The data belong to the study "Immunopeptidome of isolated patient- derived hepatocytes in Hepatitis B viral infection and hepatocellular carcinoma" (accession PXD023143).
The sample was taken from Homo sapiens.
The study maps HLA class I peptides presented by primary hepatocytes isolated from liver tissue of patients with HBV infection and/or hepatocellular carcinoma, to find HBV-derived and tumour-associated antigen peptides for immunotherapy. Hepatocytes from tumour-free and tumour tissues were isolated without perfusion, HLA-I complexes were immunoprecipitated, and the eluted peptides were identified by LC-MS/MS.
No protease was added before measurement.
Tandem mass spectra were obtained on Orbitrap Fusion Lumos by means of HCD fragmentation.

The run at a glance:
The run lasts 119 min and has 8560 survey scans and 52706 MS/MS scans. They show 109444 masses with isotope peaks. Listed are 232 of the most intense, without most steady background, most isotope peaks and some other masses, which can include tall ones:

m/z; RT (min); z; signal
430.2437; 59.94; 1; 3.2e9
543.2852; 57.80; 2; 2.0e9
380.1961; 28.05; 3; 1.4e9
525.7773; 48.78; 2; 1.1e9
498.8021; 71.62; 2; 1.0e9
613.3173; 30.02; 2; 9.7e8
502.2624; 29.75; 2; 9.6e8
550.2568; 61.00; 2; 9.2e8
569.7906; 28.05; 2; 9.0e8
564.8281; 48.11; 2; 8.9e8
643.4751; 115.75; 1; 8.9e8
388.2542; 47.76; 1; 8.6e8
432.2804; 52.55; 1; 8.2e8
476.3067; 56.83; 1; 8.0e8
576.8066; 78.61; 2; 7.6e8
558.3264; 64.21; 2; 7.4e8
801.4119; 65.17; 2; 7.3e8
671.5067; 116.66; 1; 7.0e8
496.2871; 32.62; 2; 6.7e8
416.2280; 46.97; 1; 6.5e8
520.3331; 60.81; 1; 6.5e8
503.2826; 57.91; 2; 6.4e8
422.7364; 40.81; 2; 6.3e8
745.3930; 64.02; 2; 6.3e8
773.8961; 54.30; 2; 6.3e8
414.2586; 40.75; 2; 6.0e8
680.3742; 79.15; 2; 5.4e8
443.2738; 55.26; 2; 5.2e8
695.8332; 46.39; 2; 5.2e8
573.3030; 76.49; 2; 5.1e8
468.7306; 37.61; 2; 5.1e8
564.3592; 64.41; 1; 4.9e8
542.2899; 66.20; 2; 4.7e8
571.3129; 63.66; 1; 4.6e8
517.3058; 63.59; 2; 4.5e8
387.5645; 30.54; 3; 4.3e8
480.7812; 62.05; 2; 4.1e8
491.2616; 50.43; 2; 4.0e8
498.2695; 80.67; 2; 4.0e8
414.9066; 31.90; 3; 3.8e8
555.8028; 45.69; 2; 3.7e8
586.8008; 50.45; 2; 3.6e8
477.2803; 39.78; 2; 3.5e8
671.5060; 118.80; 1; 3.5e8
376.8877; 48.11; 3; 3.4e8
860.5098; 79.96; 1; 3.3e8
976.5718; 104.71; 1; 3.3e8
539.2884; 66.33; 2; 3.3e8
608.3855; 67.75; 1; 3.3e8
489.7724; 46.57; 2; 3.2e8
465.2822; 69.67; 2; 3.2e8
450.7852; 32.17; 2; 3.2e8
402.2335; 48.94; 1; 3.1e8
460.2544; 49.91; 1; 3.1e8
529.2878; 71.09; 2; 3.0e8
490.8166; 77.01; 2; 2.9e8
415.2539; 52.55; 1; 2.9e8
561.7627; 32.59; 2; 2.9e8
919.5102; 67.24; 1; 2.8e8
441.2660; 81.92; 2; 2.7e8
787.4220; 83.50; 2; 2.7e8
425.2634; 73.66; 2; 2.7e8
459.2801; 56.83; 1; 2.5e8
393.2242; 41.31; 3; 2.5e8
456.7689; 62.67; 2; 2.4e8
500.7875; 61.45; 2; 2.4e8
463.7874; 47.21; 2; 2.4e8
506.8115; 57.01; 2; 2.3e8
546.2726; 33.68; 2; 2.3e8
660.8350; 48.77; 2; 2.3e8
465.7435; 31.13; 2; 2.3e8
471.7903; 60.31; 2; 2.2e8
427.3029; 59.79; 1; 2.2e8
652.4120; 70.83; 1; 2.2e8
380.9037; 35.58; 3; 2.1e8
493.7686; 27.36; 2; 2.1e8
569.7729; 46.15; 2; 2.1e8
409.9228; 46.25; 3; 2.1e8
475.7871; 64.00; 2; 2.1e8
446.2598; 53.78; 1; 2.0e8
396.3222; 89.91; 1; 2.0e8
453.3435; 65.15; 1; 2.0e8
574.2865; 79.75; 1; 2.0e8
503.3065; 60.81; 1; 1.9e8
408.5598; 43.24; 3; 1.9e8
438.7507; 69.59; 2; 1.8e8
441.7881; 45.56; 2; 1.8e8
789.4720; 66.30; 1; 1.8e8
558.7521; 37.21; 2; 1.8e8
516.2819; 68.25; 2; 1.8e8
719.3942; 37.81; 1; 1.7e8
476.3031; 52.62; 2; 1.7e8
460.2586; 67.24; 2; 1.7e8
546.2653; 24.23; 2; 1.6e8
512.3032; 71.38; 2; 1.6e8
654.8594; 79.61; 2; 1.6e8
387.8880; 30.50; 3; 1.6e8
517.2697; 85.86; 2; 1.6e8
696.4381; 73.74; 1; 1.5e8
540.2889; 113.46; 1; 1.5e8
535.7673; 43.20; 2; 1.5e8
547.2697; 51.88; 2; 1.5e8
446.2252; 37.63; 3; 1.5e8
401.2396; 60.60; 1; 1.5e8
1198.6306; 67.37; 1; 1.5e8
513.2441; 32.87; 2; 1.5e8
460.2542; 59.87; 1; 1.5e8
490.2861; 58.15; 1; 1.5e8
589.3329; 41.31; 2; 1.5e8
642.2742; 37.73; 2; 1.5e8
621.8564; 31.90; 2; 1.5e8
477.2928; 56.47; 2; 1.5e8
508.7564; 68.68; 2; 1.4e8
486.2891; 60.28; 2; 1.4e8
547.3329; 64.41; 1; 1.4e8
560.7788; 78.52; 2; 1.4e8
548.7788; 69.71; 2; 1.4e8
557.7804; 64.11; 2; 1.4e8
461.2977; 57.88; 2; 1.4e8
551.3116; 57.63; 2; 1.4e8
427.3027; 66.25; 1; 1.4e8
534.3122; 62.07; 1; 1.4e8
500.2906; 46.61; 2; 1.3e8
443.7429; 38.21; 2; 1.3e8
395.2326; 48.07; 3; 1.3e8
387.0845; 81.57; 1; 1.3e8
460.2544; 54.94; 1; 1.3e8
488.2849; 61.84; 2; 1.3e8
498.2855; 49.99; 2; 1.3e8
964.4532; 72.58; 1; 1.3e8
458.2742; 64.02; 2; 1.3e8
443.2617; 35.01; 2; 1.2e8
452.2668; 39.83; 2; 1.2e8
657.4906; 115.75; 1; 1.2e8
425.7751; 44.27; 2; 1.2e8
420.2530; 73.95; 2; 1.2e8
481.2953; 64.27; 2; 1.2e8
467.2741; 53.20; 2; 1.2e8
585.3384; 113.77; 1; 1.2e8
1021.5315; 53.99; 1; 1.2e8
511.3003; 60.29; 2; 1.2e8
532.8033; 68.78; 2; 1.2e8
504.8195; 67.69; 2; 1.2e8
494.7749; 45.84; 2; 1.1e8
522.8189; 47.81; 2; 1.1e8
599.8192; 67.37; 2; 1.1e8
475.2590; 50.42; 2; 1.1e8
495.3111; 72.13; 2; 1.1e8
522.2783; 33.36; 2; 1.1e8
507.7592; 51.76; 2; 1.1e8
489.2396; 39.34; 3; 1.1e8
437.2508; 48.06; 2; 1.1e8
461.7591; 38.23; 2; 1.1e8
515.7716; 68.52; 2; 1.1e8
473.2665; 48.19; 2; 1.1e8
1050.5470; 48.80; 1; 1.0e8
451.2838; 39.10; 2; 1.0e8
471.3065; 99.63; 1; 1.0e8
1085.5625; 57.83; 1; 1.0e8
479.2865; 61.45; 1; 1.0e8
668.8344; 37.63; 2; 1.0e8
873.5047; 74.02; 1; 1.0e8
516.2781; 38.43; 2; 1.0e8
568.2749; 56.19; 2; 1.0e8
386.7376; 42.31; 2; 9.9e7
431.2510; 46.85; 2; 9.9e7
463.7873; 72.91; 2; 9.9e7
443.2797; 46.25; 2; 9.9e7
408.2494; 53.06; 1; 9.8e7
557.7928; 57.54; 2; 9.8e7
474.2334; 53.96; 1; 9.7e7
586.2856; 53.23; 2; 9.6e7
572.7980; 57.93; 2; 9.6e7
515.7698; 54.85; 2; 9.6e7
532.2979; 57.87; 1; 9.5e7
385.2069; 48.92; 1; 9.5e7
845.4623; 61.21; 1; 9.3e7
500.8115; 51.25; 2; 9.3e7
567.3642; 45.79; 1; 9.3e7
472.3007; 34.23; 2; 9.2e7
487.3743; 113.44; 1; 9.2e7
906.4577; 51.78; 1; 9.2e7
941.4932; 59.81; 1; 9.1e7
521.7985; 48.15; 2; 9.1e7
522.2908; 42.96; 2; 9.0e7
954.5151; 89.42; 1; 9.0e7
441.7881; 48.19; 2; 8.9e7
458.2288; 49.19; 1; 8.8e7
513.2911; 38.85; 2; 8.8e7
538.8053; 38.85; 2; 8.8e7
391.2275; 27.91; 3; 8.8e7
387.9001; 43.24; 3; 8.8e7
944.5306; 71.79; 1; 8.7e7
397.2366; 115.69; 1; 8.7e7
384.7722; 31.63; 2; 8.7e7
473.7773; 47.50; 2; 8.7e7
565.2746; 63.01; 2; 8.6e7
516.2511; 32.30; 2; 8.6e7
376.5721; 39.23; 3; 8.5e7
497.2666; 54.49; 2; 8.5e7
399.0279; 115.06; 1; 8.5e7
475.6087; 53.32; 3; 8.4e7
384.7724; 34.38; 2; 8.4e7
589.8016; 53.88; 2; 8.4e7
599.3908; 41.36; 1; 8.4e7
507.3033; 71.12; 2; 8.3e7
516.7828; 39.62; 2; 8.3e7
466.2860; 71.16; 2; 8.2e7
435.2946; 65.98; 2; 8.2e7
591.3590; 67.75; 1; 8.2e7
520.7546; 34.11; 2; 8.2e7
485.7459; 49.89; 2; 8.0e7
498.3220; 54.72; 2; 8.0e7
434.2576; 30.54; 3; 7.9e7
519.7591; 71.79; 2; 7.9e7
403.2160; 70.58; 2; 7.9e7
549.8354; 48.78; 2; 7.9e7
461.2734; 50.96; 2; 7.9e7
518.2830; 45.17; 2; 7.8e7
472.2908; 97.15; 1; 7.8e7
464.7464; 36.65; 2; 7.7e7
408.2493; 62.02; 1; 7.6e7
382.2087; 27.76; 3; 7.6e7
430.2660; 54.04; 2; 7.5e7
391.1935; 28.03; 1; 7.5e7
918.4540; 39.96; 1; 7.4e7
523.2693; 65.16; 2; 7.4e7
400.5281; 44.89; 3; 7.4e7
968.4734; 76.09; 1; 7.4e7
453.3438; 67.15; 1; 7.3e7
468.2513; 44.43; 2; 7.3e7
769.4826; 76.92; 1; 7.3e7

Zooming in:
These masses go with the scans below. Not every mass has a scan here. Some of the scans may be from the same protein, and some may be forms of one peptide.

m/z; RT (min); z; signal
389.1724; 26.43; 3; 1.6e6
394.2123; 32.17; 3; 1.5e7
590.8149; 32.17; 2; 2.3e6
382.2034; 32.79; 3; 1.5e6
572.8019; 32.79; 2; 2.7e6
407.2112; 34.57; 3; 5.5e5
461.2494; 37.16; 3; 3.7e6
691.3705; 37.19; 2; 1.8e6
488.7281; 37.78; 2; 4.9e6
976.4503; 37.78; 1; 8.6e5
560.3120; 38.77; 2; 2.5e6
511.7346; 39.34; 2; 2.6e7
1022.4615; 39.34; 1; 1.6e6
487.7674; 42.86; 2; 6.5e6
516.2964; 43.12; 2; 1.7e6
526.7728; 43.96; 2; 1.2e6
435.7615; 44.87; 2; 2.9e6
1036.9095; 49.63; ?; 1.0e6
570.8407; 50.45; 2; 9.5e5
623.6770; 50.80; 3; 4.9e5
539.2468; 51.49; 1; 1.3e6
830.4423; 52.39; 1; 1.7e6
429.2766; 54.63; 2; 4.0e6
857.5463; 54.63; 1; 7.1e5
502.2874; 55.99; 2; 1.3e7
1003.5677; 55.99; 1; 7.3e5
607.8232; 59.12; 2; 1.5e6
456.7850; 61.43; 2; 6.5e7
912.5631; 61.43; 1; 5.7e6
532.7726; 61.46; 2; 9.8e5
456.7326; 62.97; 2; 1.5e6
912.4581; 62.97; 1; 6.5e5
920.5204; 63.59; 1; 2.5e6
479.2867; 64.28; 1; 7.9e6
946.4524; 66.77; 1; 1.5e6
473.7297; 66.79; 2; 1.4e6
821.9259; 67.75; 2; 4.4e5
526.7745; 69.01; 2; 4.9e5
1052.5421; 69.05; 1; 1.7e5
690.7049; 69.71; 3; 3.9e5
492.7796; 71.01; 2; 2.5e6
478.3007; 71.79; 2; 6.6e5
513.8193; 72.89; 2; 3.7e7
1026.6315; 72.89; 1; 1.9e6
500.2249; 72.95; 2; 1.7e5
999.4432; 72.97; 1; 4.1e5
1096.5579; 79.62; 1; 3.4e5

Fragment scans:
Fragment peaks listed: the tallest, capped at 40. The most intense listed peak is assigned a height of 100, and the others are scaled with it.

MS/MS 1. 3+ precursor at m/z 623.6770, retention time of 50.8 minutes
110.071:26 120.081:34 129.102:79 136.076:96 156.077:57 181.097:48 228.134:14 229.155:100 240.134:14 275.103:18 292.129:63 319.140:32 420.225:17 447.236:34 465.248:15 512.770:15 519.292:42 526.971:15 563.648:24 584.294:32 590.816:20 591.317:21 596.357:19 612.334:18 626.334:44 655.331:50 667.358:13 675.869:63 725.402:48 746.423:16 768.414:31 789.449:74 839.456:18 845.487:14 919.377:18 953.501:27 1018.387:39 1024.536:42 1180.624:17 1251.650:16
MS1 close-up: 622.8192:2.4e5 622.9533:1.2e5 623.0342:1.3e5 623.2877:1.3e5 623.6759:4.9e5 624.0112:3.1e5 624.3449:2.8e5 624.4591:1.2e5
Peak assignments: 136.076 Y immonium | 789.449 y15^2 | 675.869 y13^2 | 292.129 b2 | 156.077 y1 | 655.331 y5 | 725.402 y14^2 | 626.334 y12^2 | 519.292 b4 | 1024.536 y9 | 447.236 y3 | 319.140 y2 | 584.294 y4 | 768.414 y6 | 953.501 y8 | 110.071 H immonium | 591.317 y11^2 13C | 590.816 y11^2 | 839.456 y7 | 275.103 b2-17 | 1180.624 y11 | 420.225 b3 | 1251.650 y12 | 746.423 b7 | 512.770 y9^2 | 228.134 VAG internal | 845.487 b8 | 667.358 y13-17^2
Match: YQKVVAGVANALAHKYH
Est. probability: 0.99
Lower-ranked matches: none found

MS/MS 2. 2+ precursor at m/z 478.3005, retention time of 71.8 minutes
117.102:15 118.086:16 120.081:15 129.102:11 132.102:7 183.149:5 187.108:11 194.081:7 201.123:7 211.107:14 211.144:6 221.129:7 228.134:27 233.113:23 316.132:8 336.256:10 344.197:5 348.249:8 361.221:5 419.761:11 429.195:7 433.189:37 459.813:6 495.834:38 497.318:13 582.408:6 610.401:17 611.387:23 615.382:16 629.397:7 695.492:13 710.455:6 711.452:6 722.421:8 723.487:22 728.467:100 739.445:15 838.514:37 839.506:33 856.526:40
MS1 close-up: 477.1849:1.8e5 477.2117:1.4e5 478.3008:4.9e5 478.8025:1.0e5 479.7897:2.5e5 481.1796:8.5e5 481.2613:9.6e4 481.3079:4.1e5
Peak assignments: 728.467 y6 | 856.526 y7 | 838.514 b7 | 839.506 y7-17 | 228.134 b2 | 233.113 y2 | 723.487 b6 | 610.401 b5 | 118.086 y1 | 615.382 y5 | 211.107 b2-17 | 695.492 a6 | 497.318 b4 | 419.761 b7^2 | 582.408 a5 | 710.455 y6-18
Match: VQIRILDV
Est. probability: 0.99
Lower-ranked matches: none found

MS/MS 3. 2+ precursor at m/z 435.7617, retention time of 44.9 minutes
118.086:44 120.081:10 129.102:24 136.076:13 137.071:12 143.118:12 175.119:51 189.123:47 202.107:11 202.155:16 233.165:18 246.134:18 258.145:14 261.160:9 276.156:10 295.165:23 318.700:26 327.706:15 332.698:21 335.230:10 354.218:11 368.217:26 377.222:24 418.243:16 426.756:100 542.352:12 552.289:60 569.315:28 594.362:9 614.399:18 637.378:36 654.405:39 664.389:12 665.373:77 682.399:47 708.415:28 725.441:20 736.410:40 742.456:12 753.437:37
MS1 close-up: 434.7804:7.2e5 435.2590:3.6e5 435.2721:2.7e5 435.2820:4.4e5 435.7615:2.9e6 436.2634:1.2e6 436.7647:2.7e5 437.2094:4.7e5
Peak assignments: 426.756 prec-18^2 | 665.373 b6-17 | 552.289 b5-17 | 682.399 b6 | 189.123 y2 | 118.086 y1 | 736.410 b7-17 | 654.405 a6 | 753.437 b7 | 569.315 b5 | 368.217 b7-18^2 | 377.222 b7^2 | 332.698 b6-18^2 | 725.441 a7 | 614.399 y6 | 664.389 b6-18 | 742.456 y7 | 276.156 b5-18^2
Match: QQRVGLAV
Est. probability: 0.90
Lower-ranked matches: none found

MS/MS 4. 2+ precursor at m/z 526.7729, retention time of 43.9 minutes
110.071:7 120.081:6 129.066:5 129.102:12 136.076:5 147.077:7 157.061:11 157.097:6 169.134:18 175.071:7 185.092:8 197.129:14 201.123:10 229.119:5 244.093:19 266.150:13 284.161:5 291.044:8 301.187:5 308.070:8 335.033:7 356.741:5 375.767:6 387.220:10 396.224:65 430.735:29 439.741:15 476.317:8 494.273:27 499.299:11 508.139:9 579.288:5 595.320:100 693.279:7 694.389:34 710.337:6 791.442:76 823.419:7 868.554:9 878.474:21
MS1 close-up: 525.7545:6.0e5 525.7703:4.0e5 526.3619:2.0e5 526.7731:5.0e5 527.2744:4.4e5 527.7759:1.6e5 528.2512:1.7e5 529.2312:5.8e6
Peak assignments: 595.320 y5 | 791.442 y7 | 396.224 y7^2 | 694.389 y6 | 430.735 y8-18^2 | 494.273 y4 | 878.474 y8 | 244.093 b3-18 | 169.134 PV-28 internal | 439.741 y8^2 | 197.129 PV internal | 266.150 SPV-18 internal | 157.061 b2-18 | 387.220 y7-18^2 | 201.123 VT internal | 185.092 SP internal | 147.077 a2 | 175.071 b2 | 157.097 SP-28 internal | 136.076 Y immonium | 284.161 SPV internal
Match: SSSPVTGYRV
Est. probability: 0.99
Lower-ranked matches: none found

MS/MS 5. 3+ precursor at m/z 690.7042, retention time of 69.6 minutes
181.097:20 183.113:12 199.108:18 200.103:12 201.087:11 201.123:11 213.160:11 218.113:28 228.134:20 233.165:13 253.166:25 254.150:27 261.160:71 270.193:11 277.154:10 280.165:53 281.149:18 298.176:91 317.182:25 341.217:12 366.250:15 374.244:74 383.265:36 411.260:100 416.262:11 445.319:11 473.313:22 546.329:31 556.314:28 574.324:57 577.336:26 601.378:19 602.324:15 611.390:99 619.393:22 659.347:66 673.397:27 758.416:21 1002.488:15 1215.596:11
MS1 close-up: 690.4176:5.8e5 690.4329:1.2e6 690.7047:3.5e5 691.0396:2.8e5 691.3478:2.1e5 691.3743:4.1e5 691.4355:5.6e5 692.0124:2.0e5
Peak assignments: 659.347 y7 | 254.150 b3-18 | 758.416 y8 | 602.324 y6 | 1002.488 y10 | 183.113 b2-18 | 416.262 y4 | 201.123 b2 | 1215.596 y12
Match: VTALWGKVNVDEVGGEALGR
Est. probability: 0.90
Lower-ranked matches: none found

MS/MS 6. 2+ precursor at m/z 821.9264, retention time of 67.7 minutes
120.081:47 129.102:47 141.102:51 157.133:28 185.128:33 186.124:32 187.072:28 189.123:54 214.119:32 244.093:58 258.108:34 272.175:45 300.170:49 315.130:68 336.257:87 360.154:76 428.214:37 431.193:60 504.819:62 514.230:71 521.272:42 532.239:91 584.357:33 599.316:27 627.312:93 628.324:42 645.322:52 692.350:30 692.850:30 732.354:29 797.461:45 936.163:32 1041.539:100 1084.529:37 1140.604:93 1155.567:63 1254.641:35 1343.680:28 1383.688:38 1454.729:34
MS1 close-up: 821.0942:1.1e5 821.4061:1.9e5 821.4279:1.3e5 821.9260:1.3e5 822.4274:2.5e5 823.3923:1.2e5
Peak assignments: 1041.539 b9 | 1140.604 b10 | 315.130 GGEA internal | 244.093 GGE internal | 189.123 y2 | 300.170 b2 | 272.175 a2 | 797.461 b7 | 521.272 b9^2 | 1383.688 b13 | 428.214 y5-18 | 1254.641 b12 | 258.108 GEA internal | 1454.729 b14 | 584.357 b5 | 214.119 VGG internal | 692.850 b13^2 13C | 692.350 b13^2 | 1343.680 y14 | 599.316 b11^2
Match: LWGKVNVDEVGGEALG
Est. probability: 0.99
Lower-ranked matches: none found

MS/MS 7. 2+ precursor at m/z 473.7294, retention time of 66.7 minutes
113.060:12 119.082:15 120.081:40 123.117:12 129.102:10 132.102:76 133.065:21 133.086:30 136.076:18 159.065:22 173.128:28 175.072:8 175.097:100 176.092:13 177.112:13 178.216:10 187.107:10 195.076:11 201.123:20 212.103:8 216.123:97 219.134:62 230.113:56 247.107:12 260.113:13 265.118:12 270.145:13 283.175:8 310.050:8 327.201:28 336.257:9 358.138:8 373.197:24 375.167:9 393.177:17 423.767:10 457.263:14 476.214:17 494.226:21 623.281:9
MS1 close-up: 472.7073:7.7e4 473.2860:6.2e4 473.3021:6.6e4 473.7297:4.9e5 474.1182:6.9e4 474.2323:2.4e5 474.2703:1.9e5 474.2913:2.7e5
Peak assignments: 132.102 y1 | 219.134 y2 | 230.113 b2 | 120.081 F immonium | 494.226 b4 | 201.123 y2-18 | 136.076 Y immonium | 393.177 b3 | 476.214 b4-18 | 375.167 b3-18 | 623.281 b5-18 | 212.103 b2-18
Match: TQYTFSSI
Est. probability: 0.90
Lower-ranked matches: none found

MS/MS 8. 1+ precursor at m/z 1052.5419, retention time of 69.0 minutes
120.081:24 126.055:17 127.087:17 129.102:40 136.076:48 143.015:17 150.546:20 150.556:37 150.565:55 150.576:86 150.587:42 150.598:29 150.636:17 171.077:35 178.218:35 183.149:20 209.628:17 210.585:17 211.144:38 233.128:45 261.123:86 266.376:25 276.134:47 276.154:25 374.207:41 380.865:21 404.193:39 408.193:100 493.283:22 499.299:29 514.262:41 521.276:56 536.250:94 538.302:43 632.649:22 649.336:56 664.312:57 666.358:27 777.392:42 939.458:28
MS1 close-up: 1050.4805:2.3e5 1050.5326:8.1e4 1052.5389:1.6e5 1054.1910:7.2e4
Peak assignments: 408.193 PYF internal | 536.250 PYFQ internal | 664.312 PYFQQ internal | 649.336 b5 | 521.276 b4 | 136.076 Y immonium | 777.392 b6 | 514.262 y5-18 | 374.207 b3 | 404.193 FQQ internal | 211.144 b2 | 939.458 y8 | 276.154 y3 | 120.081 F immonium | 493.283 a4 | 183.149 a2
Match: IPYFQQTGV
Est. probability: 0.98
Lower-ranked matches: none found

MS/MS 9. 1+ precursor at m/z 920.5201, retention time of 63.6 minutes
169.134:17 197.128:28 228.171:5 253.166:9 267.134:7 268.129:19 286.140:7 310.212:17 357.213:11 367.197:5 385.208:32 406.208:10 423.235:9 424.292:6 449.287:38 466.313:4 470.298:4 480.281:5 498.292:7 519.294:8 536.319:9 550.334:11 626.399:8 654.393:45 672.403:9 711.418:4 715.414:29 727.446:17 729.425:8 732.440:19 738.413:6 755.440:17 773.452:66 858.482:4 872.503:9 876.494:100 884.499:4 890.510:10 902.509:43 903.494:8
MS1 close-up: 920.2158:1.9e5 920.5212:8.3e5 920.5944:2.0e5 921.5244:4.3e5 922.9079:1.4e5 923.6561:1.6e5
Peak assignments: 654.393 b6 | 902.509 prec-18 | 385.208 b4 | 715.414 y6-17 | 732.440 y6 | 310.212 PVI internal | 727.446 a7 | 755.440 b7 | 357.213 a4 | 423.235 y3 | 536.319 y4 | 519.294 y4-17 | 626.399 a6 | 903.494 prec-17 | 267.134 y2 | 286.140 b3 | 498.292 b5 | 738.413 b7-17 | 367.197 b4-18 | 480.281 b5-18 | 470.298 a5 | 466.313 PVIR internal
Match: STPVIRTF
Est. probability: 0.99
Lower-ranked matches: none found

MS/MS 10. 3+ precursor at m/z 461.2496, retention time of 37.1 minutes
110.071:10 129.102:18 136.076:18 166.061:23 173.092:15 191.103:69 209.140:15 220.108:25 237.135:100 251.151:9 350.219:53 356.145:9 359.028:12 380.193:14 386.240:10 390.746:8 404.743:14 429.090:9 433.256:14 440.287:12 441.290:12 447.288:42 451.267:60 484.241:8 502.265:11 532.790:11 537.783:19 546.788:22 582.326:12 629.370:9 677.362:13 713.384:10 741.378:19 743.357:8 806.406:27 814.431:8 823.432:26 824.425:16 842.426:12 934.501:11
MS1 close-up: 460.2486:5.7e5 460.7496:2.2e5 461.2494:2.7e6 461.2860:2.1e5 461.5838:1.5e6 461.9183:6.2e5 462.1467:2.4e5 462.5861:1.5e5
Peak assignments: 237.135 b2 | 191.103 y2 | 451.267 b4 | 350.219 b3 | 806.406 b7 | 546.788 b10^2 | 537.783 b10-18^2 | 173.092 y2-18 | 209.140 a2 | 433.256 b4-18 | 677.362 b6 | 934.501 b8 | 502.265 b9-18^2 | 110.071 H immonium | 386.240 KSAV internal | 251.151 HL internal | 356.145 PEE internal | 484.241 PEEK internal
Match: VHLTPEEKSAVTA
Est. probability: 0.99
Lower-ranked matches: none found

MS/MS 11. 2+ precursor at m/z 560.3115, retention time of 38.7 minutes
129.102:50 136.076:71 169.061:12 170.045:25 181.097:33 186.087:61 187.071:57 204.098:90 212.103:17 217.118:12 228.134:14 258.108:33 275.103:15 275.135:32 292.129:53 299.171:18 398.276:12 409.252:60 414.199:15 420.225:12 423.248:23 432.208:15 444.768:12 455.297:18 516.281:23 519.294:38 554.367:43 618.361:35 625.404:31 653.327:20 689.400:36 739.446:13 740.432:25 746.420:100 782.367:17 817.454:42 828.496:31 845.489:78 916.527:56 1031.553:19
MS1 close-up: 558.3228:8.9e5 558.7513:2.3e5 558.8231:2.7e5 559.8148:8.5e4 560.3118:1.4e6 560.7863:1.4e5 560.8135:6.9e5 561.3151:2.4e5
Against scan 1, this peptide measures about 749.40 Da lighter. Shared peaks include that scan's b2, b3, b4, b7 and b8. Moved by the same mass: scan 1's y8 to 204.098 (y2 here), y9 to 275.135 (y3 here).
Peak assignments: 746.420 b7 | 204.098 y2 | 845.489 b8 | 136.076 Y immonium | 186.087 y2-18 | 187.071 y2-17 | 916.527 b9 | 292.129 b2 | 519.294 b4 | 689.400 b6 | 618.361 b5 | 258.108 y3-17 | 275.135 y3 | 828.496 y9 | 423.248 b8^2 | 299.171 AGVA internal | 455.297 QKVV internal | 275.103 b2-17 | 414.199 y5-17 | 228.134 VAG internal | 398.276 KVVA internal | 420.225 b3
Match: YQKVVAGVANA
Est. probability: 0.99
Lower-ranked matches: none found

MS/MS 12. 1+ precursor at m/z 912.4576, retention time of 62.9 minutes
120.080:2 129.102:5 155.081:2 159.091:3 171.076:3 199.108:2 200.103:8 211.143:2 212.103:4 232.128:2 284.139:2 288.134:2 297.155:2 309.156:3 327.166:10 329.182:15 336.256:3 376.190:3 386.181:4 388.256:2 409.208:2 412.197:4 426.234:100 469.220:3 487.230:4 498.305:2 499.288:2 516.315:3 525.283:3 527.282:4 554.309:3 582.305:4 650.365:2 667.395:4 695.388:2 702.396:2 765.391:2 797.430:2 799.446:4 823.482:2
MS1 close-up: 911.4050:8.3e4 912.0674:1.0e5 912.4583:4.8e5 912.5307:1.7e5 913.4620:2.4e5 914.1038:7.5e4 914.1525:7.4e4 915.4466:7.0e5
Peak assignments: 426.234 y4 | 329.182 y3 | 200.103 b2 | 487.230 b4 | 386.181 b3 | 212.103 PN internal | 527.282 y5 | 469.220 b4-18 | 309.156 PPN internal | 159.091 W immonium | 232.128 y2 | 199.108 TP internal | 409.208 y4-17 | 288.134 WT internal
Match: AQWTPPNV
Est. probability: 0.99
Lower-ranked matches: none found

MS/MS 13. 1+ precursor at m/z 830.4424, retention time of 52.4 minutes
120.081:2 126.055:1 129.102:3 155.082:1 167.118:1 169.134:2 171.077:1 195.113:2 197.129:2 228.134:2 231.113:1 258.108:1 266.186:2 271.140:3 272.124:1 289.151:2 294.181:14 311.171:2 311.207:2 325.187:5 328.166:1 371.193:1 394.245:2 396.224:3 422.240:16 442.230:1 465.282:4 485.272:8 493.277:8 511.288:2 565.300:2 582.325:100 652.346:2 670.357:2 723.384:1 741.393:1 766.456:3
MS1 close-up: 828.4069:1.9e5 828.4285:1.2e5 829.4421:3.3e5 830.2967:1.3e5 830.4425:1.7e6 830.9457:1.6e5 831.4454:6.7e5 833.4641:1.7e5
Peak assignments: 582.325 y6 | 422.240 PPVQ internal | 294.181 PPV internal | 493.277 PPVQA internal | 485.272 y5 | 325.187 PVQ internal | 396.224 PVQA internal | 271.140 y3-18 | 289.151 y3 | 565.300 y6-17 | 195.113 PP internal | 169.134 PV-28 internal | 670.357 b6 | 197.129 PV internal | 652.346 b6-18 | 228.134 VQ internal | 120.081 F immonium | 723.384 b7-18 | 741.393 b7 | 167.118 PP-28 internal | 371.193 y4-17
Match: FTPPVQAA
Est. probability: 0.99
Lower-ranked matches: none found

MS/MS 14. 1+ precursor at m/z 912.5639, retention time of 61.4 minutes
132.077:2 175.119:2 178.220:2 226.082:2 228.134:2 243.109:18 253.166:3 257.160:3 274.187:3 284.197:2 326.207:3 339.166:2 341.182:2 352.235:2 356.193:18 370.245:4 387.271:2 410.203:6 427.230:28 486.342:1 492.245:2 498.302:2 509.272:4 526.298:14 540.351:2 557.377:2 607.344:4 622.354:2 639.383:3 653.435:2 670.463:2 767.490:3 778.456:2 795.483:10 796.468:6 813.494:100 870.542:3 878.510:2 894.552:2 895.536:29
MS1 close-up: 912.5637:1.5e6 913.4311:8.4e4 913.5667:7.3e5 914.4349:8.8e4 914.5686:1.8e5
Peak assignments: 895.536 prec-17 | 427.230 b4 | 243.109 b2 | 356.193 b3 | 526.298 b5 | 795.483 b7 | 410.203 b4-17 | 509.272 b5-17 | 639.383 b6 | 274.187 y2 | 767.490 a7 | 894.552 prec-18 | 498.302 a5 | 387.271 y3 | 284.197 LAV internal | 778.456 b7-17 | 557.377 y5 | 670.463 y6 | 540.351 y5-17 | 653.435 y6-17 | 622.354 b6-17 | 486.342 y4
Match: NQLAVLRV
Est. probability: 0.99
Lower-ranked matches: none found

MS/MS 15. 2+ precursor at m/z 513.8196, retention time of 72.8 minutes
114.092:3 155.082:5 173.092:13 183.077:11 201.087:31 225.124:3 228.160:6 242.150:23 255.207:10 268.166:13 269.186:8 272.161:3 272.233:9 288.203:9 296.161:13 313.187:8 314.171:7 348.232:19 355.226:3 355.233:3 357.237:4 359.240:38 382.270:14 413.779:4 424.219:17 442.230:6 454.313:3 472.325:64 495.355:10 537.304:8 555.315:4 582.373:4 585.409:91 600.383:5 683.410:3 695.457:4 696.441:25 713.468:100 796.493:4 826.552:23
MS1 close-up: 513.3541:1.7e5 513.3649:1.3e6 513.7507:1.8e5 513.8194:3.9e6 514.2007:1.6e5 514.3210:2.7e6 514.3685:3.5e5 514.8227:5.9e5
Peak assignments: 713.468 y6 | 585.409 y5 | 472.325 y4 | 359.240 y3 | 201.087 b2 | 696.441 y6-17 | 242.150 IQ internal | 826.552 y7 | 424.219 b4-18 | 173.092 a2 | 296.161 b3-18 | 183.077 b2-18 | 288.203 y2 | 313.187 AIQ internal | 537.304 b5-18 | 314.171 b3 | 442.230 b4 | 357.237 y6^2 | 413.779 y7^2 | 555.315 b5 | 454.313 y4-18 | 114.092 y1-18 | 355.233 IQL internal
Match: EAIQLIARI
Est. probability: 0.99
Lower-ranked matches: none found

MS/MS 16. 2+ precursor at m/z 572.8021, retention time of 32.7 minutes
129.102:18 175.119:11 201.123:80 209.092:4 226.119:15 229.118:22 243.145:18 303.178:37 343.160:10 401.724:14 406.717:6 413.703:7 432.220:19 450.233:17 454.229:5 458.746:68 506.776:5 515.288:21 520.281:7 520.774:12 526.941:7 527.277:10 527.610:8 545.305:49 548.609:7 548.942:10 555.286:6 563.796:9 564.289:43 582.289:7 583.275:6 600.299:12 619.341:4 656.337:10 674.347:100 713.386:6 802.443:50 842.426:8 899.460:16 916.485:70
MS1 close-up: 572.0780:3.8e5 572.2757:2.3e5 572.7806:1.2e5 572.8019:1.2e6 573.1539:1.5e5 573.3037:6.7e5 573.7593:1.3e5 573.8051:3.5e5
Peak assignments: 674.347 y5 | 201.123 a2 | 916.485 y7 | 458.746 y7^2 | 802.443 y6 | 545.305 y4 | 564.289 prec-17^2 | 303.178 y2 | 229.118 b2 | 515.288 y8^2 | 432.220 y3 | 243.145 NK internal | 450.233 y7-17^2 | 899.460 y7-17 | 401.724 y6^2 | 600.299 b5 | 175.119 y1 | 656.337 y5-18 | 343.160 b3 | 563.796 prec-18^2 | 842.426 b7 | 582.289 b5-18 | 583.275 b5-17 | 713.386 b6 | 506.776 y8-17^2 | 454.229 b4-17
Match: DINKEIEQR
Est. probability: 0.99
Lower-ranked matches: none found

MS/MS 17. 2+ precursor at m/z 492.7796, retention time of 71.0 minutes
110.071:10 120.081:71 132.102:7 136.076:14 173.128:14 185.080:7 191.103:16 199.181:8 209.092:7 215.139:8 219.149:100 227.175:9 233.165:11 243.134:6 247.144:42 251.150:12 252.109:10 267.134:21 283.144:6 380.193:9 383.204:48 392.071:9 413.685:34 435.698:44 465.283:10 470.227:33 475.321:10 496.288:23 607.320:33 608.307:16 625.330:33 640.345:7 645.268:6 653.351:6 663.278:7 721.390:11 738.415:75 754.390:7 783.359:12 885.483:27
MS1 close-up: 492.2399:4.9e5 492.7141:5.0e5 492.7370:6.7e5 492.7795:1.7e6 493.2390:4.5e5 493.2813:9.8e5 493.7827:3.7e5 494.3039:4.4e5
Peak assignments: 219.149 a2 | 738.415 y6 | 120.081 F immonium | 383.204 y3 | 247.144 b2 | 625.330 y5 | 607.320 y5-18 | 885.483 y7 | 496.288 y4 | 608.307 y5-17 | 251.150 y2-18 | 721.390 y6-17 | 110.071 H immonium | 252.109 NH internal | 215.139 IE-28 internal | 132.102 y1 | 243.134 IE internal
Match: VFIELNHI
Est. probability: 0.70
Lower-ranked matches: VFLEIHNI 0.20

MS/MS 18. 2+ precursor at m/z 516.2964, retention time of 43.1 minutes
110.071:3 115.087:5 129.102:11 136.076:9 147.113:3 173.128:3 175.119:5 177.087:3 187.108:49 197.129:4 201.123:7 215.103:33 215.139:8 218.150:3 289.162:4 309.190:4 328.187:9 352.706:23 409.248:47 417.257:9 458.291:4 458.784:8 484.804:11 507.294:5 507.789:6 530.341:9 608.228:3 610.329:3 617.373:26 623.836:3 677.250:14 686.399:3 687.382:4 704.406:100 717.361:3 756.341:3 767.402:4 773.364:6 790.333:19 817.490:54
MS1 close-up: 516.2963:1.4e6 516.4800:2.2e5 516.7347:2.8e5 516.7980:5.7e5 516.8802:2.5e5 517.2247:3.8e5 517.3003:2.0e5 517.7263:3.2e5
Peak assignments: 704.406 y6 | 817.490 y7 | 187.108 a2 | 409.248 y7^2 | 215.103 b2 | 617.373 y5 | 352.706 y6^2 | 417.257 y3 | 328.187 b3 | 530.341 y4 | 458.784 y8^2 | 201.123 IS internal | 175.119 y1 | 507.294 prec-18^2 | 289.162 y2 | 309.190 y5^2 | 687.382 y6-17 | 686.399 y6-18 | 173.128 IS-28 internal
Match: DVISSLKNR
Est. probability: 0.99
Lower-ranked matches: none found

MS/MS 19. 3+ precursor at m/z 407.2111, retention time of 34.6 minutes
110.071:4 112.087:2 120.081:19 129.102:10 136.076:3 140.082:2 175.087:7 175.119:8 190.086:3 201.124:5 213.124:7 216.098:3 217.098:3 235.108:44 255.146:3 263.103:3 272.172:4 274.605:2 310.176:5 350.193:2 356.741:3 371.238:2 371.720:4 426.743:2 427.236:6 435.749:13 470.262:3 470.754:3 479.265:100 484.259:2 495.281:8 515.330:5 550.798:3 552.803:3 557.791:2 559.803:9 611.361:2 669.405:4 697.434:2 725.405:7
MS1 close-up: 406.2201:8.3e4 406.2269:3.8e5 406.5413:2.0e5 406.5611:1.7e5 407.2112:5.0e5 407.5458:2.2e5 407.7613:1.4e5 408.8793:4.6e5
Peak assignments: 479.265 y8^2 | 235.108 a2 | 120.081 F immonium | 435.749 y7^2 | 175.119 y1 | 725.405 y6-17 | 427.236 y7-17^2 | 371.720 y6^2 | 272.172 y2 | 552.803 y9^2 | 470.754 y8-17^2 | 470.262 y8-18^2 | 216.098 SQ internal | 255.146 y2-17 | 263.103 b2 | 371.238 y3 | 112.087 R-17 immonium | 611.361 y5-17 | 426.743 y7-18^2
Match: DFSQNTRVPR
Est. probability: 0.99
Lower-ranked matches: none found

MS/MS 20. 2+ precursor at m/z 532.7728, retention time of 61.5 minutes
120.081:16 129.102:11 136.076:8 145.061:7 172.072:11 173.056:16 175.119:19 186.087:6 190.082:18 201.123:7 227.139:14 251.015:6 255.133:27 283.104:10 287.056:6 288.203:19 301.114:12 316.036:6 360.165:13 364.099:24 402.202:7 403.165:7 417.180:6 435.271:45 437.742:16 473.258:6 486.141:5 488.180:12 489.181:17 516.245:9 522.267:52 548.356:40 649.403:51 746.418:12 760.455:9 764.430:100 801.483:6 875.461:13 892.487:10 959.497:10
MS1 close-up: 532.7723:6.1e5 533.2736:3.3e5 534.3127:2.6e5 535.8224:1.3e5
Peak assignments: 764.430 y6 | 649.403 y5 | 435.271 y3 | 548.356 y4 | 175.119 y1 | 288.203 y2 | 120.081 F immonium | 437.742 y7-18^2 | 173.056 b2 | 875.461 y7-17 | 746.418 y6-18 | 301.114 b3 | 892.487 y7 | 283.104 b3-18 | 145.061 a2 | 186.087 GQ internal
Match: DGQDTLFLR
Est. probability: 0.99
Lower-ranked matches: none found

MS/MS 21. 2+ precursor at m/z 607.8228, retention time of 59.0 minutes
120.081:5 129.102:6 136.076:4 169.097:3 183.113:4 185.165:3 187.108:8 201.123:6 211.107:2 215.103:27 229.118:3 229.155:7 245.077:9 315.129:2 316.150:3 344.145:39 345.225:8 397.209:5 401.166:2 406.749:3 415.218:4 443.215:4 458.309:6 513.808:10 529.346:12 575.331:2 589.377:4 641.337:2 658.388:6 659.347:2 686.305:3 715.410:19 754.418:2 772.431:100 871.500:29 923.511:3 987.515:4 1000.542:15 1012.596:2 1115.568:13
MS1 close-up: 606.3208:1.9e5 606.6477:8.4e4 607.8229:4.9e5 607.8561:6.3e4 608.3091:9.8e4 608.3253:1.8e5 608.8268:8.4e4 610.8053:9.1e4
Peak assignments: 772.431 y8 | 344.145 b3 | 871.500 y9 | 215.103 b2 | 715.410 y7 | 1000.542 y10 | 1115.568 y11 | 529.346 y5 | 245.077 DE internal | 187.108 a2 | 345.225 y3 | 658.388 y6 | 201.123 EV-28 internal | 458.309 y4 | 443.215 b4 | 415.218 a4 | 316.150 a3 | 686.305 b7 | 229.118 EV internal | 315.129 GGEA internal | 401.166 DEVG internal | 754.418 y8-18 | 211.107 EV-18 internal
Match: VDEVGGEALGRL
Est. probability: 0.99
Lower-ranked matches: none found

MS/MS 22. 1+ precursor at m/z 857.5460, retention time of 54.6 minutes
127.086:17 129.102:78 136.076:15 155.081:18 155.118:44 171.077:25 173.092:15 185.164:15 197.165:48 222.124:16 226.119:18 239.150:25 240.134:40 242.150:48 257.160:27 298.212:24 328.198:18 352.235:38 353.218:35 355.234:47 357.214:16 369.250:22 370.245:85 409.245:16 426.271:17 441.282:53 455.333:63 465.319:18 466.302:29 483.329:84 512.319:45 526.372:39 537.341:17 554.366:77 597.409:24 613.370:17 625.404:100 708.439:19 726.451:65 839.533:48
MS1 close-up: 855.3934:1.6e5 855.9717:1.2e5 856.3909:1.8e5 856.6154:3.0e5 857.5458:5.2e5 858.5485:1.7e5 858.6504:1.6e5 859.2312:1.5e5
Peak assignments: 625.404 b6 | 370.245 b3 | 483.329 b4 | 554.366 b5 | 726.451 b7 | 455.333 a4 | 839.533 prec-18 | 355.234 QLI internal | 526.372 a5 | 466.302 b4-17 | 257.160 b2 | 298.212 LIA internal | 597.409 a6 | 369.250 LIAA internal | 708.439 b7-18 | 465.319 b4-18 | 537.341 b5-17 | 426.271 QLIA internal | 357.214 y4-18
Match: KQLIAATI
Est. probability: 0.99
Lower-ranked matches: none found

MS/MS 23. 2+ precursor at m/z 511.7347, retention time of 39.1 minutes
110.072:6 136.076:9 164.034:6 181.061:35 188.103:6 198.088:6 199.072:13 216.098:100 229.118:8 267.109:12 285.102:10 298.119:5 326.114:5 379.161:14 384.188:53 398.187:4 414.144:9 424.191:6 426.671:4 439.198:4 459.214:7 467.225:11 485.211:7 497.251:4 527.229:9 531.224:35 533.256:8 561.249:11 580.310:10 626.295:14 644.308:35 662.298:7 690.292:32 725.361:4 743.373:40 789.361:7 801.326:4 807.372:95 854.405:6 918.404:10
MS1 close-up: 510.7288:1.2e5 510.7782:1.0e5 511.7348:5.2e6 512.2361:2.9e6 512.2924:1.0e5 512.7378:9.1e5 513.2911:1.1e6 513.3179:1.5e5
Peak assignments: 216.098 b2 | 807.372 y6 | 384.188 y3 | 743.373 y6-64 | 644.308 y5 | 531.224 y4 | 379.161 b3 | 626.295 y5-18 | 199.072 b2-17 | 267.109 HE internal | 561.249 YLM(ox)H internal | 467.225 y4-64 | 285.102 M(ox)H internal | 918.404 y7-17 | 580.310 y5-64 | 527.229 LM(ox)HE internal | 414.144 M(ox)HE internal | 136.076 Y immonium | 229.118 y2-18 | 789.361 y6-18 | 459.214 y7-18^2 | 188.103 a2 | 424.191 YLM(ox) internal | 198.088 b2-18 | 110.072 H immonium | 398.187 LM(ox)H internal
Match: SQYLM(ox)HEV
Est. probability: 0.99
Lower-ranked matches: none found

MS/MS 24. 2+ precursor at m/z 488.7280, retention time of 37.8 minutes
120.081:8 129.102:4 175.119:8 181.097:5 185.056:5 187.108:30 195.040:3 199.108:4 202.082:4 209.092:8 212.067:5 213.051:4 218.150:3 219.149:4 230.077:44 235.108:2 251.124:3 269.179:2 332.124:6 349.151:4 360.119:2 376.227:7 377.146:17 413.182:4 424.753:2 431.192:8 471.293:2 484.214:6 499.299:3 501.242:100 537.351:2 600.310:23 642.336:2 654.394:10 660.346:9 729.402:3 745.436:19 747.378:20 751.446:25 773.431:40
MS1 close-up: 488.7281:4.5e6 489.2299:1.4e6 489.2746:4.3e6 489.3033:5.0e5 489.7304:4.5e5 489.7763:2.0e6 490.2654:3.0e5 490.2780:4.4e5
Peak assignments: 501.242 y4 | 230.077 b2 | 600.310 y5 | 747.378 y6 | 377.146 b3 | 175.119 y1 | 120.081 F immonium | 484.214 y4-17 | 212.067 b2-18 | 213.051 b2-17 | 202.082 a2 | 349.151 a3 | 251.124 y4^2 | 360.119 b3-17
Match: DNFVPNDR
Est. probability: 0.99
Lower-ranked matches: none found

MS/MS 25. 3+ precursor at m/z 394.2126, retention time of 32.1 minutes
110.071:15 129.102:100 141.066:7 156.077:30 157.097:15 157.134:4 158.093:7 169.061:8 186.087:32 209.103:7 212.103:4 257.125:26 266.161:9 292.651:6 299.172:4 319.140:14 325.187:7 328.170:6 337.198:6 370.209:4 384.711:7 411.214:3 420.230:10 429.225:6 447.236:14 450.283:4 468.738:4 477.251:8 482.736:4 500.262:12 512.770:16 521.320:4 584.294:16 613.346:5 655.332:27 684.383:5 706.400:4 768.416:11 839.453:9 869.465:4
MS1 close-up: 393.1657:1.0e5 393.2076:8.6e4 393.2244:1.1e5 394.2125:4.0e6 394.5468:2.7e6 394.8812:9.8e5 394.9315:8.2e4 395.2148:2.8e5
Relative to scan 1, the neutral mass is about 688.39 Da lighter. Recurring here: scan 1's y1, y2, y3, y4, y5, y6, y7 and y9^2. Moved by the same mass: that scan's b8 to 157.097 (b2 here).
Peak assignments: 129.102 a2 | 186.087 AN internal | 156.077 y1 | 655.332 y5 | 257.125 ANA internal | 512.770 y9^2 | 584.294 y4 | 157.097 b2 | 110.071 H immonium | 447.236 y3 | 319.140 y2 | 500.262 AHKY internal | 768.416 y6 | 420.230 y7^2 | 839.453 y7 | 266.161 HK internal | 477.251 y8^2 | 209.103 AH internal | 158.093 AN-28 internal | 384.711 y6^2 | 292.651 y4^2 | 337.198 AHK internal | 328.170 y5^2 | 429.225 y3-18 | 468.738 y8-17^2 | 450.283 LAHK internal | 299.172 NAL internal | 370.209 ANAL internal
Match: GVANALAHKYH
Est. probability: 0.99
Lower-ranked matches: none found

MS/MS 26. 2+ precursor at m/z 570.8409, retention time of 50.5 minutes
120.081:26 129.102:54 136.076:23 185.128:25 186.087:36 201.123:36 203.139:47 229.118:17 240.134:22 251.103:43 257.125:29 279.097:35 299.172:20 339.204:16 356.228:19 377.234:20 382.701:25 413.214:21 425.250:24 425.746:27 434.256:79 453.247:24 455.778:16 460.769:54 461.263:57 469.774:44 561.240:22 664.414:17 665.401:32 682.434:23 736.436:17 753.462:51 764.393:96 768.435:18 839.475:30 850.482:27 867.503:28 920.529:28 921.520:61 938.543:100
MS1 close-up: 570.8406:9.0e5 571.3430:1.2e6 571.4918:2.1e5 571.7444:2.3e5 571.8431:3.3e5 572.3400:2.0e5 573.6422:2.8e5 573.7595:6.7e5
Peak assignments: 938.543 b10 | 434.256 b9^2 | 921.520 b10-17 | 461.263 b10-17^2 | 460.769 b10-18^2 | 753.462 b8 | 203.139 y2 | 469.774 b10^2 | 186.087 AN internal | 665.401 b7-17 | 257.125 ANA internal | 920.529 b10-18 | 867.503 b9 | 850.482 b9-17 | 425.746 b9-17^2 | 185.128 y2-18 | 425.250 b9-18^2 | 240.134 b2-17 | 299.172 NAL internal | 377.234 b8^2 | 356.228 b3 | 736.436 b8-17 | 664.414 b7-18 | 339.204 b3-17
Match: QKVVAGVANALA
Est. probability: 0.90
Lower-ranked matches: none found

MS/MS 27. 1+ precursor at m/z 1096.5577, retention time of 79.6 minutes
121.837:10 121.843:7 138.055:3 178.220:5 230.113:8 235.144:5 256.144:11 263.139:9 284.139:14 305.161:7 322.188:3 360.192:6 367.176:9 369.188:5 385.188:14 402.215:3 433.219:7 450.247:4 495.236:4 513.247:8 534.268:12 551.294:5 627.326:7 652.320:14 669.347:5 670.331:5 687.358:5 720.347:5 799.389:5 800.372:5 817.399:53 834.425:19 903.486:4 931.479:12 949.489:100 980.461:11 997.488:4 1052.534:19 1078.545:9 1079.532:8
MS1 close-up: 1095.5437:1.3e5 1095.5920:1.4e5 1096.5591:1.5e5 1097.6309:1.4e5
Peak assignments: 817.399 y6-17 | 834.425 y6 | 385.188 PWT internal | 931.479 b7 | 534.268 y4-17 | 980.461 y7-17 | 263.139 b2 | 367.176 PWT-18 internal | 1078.545 prec-18 | 513.247 PWTQ internal | 1079.532 prec-17 | 360.192 b3 | 551.294 y4 | 235.144 a2 | 720.347 y5-17 | 669.347 PWTQR internal | 450.247 y3 | 903.486 a7 | 997.488 y7 | 322.188 y2
Match: VYPWTQRF
Est. probability: 0.99
Lower-ranked matches: none found

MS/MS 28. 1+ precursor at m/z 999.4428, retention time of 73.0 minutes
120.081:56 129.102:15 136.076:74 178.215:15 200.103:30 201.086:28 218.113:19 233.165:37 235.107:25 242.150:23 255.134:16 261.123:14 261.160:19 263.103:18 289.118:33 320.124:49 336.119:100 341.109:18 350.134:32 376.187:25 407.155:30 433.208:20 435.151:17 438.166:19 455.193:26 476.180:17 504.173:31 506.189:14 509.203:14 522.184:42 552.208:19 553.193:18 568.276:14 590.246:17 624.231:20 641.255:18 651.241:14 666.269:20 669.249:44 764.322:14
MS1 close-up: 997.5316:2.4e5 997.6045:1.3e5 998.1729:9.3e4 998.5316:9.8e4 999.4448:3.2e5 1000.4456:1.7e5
Peak assignments: 336.119 YGD internal | 136.076 Y immonium | 120.081 F immonium | 320.124 GDF internal | 669.249 b6 | 522.184 b5 | 350.134 b3 | 504.173 b5-18 | 200.103 y2-18 | 407.155 b4 | 376.187 DFL internal | 433.208 GDFL internal | 218.113 y2 | 641.255 a6 | 651.241 b6-18 | 764.322 b7-18
Match: DAYGDFLQA
Est. probability: 0.95
Lower-ranked matches: none found

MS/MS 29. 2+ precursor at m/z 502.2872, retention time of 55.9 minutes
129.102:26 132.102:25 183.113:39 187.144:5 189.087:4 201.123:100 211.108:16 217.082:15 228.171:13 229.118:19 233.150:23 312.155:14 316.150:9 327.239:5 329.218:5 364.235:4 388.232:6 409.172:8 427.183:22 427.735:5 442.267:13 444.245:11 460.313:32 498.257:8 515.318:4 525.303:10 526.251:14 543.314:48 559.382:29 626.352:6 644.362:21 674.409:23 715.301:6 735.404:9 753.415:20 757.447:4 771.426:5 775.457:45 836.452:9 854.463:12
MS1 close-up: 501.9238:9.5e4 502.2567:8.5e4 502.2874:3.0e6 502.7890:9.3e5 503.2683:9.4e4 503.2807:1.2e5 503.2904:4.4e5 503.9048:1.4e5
Peak assignments: 201.123 a2 | 775.457 y7 | 460.313 y4 | 559.382 y5 | 132.102 y1 | 233.150 y2 | 674.409 y6 | 427.183 b4-18 | 753.415 b7-18 | 229.118 b2 | 211.108 b2-18 | 217.082 TD internal | 312.155 b3-18 | 526.251 b5-18 | 228.171 VK internal | 442.267 DVKV internal | 854.463 b8-18 | 444.245 TDVK internal | 316.150 VTD internal | 388.232 y7^2 | 329.218 KVT internal | 771.426 b7 | 327.239 VKV internal | 427.735 b8-18^2 | 189.087 TD-28 internal | 757.447 y7-18
Match: EVTDVKVTI
Est. probability: 0.99
Lower-ranked matches: none found

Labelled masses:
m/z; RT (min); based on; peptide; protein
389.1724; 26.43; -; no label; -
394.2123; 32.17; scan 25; GVANALAHKYH; HBB (or a close relative)
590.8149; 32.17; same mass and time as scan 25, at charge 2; GVANALAHKYH; HBB (or a close relative)
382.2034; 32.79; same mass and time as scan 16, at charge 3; DINKEIEQR; DSG2
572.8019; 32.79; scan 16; DINKEIEQR; DSG2
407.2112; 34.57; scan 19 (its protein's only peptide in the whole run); DFSQNTRVPR; HLA-DMA (rests on one peptide)
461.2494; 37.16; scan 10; VHLTPEEKSAVTA; HBB (or a close relative)
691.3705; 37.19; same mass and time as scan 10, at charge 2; VHLTPEEKSAVTA; HBB (or a close relative)
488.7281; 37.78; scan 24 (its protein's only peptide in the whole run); DNFVPNDR; EBP (rests on one peptide)
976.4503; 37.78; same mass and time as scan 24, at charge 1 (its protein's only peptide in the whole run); DNFVPNDR; EBP (rests on one peptide)
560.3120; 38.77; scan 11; YQKVVAGVANA; HBB (or a close relative)
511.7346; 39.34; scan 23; SQYLM(ox)HEV; FAM120A
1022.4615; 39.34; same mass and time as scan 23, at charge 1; SQYLM(ox)HEV; FAM120A
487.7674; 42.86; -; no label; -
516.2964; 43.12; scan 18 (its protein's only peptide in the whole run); DVISSLKNR; DENND1A (rests on one peptide)
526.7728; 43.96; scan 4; SSSPVTGYRV; FN1
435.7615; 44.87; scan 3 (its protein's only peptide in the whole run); QQRVGLAV; NBPF8 (or a close relative) (rests on one peptide)
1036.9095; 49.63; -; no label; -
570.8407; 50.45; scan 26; QKVVAGVANALA; HBB (or a close relative)
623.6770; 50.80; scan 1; YQKVVAGVANALAHKYH; HBB (or a close relative)
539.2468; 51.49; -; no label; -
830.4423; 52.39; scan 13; FTPPVQAA; HBB (or a close relative)
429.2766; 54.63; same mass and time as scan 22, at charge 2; KQLIAATI; MTMR1
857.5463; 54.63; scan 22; KQLIAATI; MTMR1
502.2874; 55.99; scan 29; EVTDVKVTI; FN1
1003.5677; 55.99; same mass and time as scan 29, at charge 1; EVTDVKVTI; FN1
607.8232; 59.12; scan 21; VDEVGGEALGRL; HBB (or a close relative)
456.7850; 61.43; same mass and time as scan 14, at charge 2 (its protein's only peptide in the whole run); NQLAVLRV; CHMP3 (rests on one peptide)
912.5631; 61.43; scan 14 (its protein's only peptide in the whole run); NQLAVLRV; CHMP3 (rests on one peptide)
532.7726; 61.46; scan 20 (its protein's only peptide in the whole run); DGQDTLFLR; SNTA1 (rests on one peptide)
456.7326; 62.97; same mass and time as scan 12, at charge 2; AQWTPPNV; FN1
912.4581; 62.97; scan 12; AQWTPPNV; FN1
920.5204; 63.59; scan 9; STPVIRTF; FAM120A
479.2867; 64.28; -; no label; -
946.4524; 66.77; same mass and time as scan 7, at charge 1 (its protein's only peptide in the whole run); TQYTFSSI; SSRP1 (rests on one peptide)
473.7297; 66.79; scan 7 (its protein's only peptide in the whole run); TQYTFSSI; SSRP1 (rests on one peptide)
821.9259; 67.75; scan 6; LWGKVNVDEVGGEALG; HBB (or a close relative)
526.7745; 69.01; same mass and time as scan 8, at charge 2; IPYFQQTGV; PGM1
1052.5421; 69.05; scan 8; IPYFQQTGV; PGM1
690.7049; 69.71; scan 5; VTALWGKVNVDEVGGEALGR; HBB (or a close relative)
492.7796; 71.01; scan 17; VFIELNHI (uncertain); -
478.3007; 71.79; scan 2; VQIRILDV; DSG2
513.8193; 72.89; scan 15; EAIQLIARI; PGM1
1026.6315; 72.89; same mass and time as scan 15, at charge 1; EAIQLIARI; PGM1
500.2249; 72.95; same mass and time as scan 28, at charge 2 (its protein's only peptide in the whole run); DAYGDFLQA; FPGT (rests on one peptide)
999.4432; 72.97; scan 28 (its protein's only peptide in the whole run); DAYGDFLQA; FPGT (rests on one peptide)
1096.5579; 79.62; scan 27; VYPWTQRF; HBB (or a close relative)

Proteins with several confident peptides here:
- Scans 1, 5, 6, 10, 11, 13, 21, 25, 26 and 27: 10 peptides of Hemoglobin subunit beta (HBB, P68871). These scans cover residues 2-32, 35-42 and 123-147 of its 147 residues. 5 of the peptides could also come from a close relative.
- Scans 2 and 16: 2 peptides of Desmoglein-2 (DSG2, Q14126). These scans cover residues 258-265 and 846-854 of its 1118 residues.
- Scans 4, 12 and 29: 3 peptides of Fibronectin (FN1, P02751). These scans cover residues 917-925, 1656-1665 and 1831-1838 of its 2477 residues.
- Scans 8 and 15: 2 peptides of Phosphoglucomutase-1 (PGM1, P36871). These scans cover residues 69-77 and 320-328 of its 562 residues.
- Scans 9 and 23: 2 peptides of Constitutive coactivator of PPAR-gamma-like protein 1 (FAM120A, Q9NZB2). These scans cover residues 215-222 and 990-997 of its 1118 residues.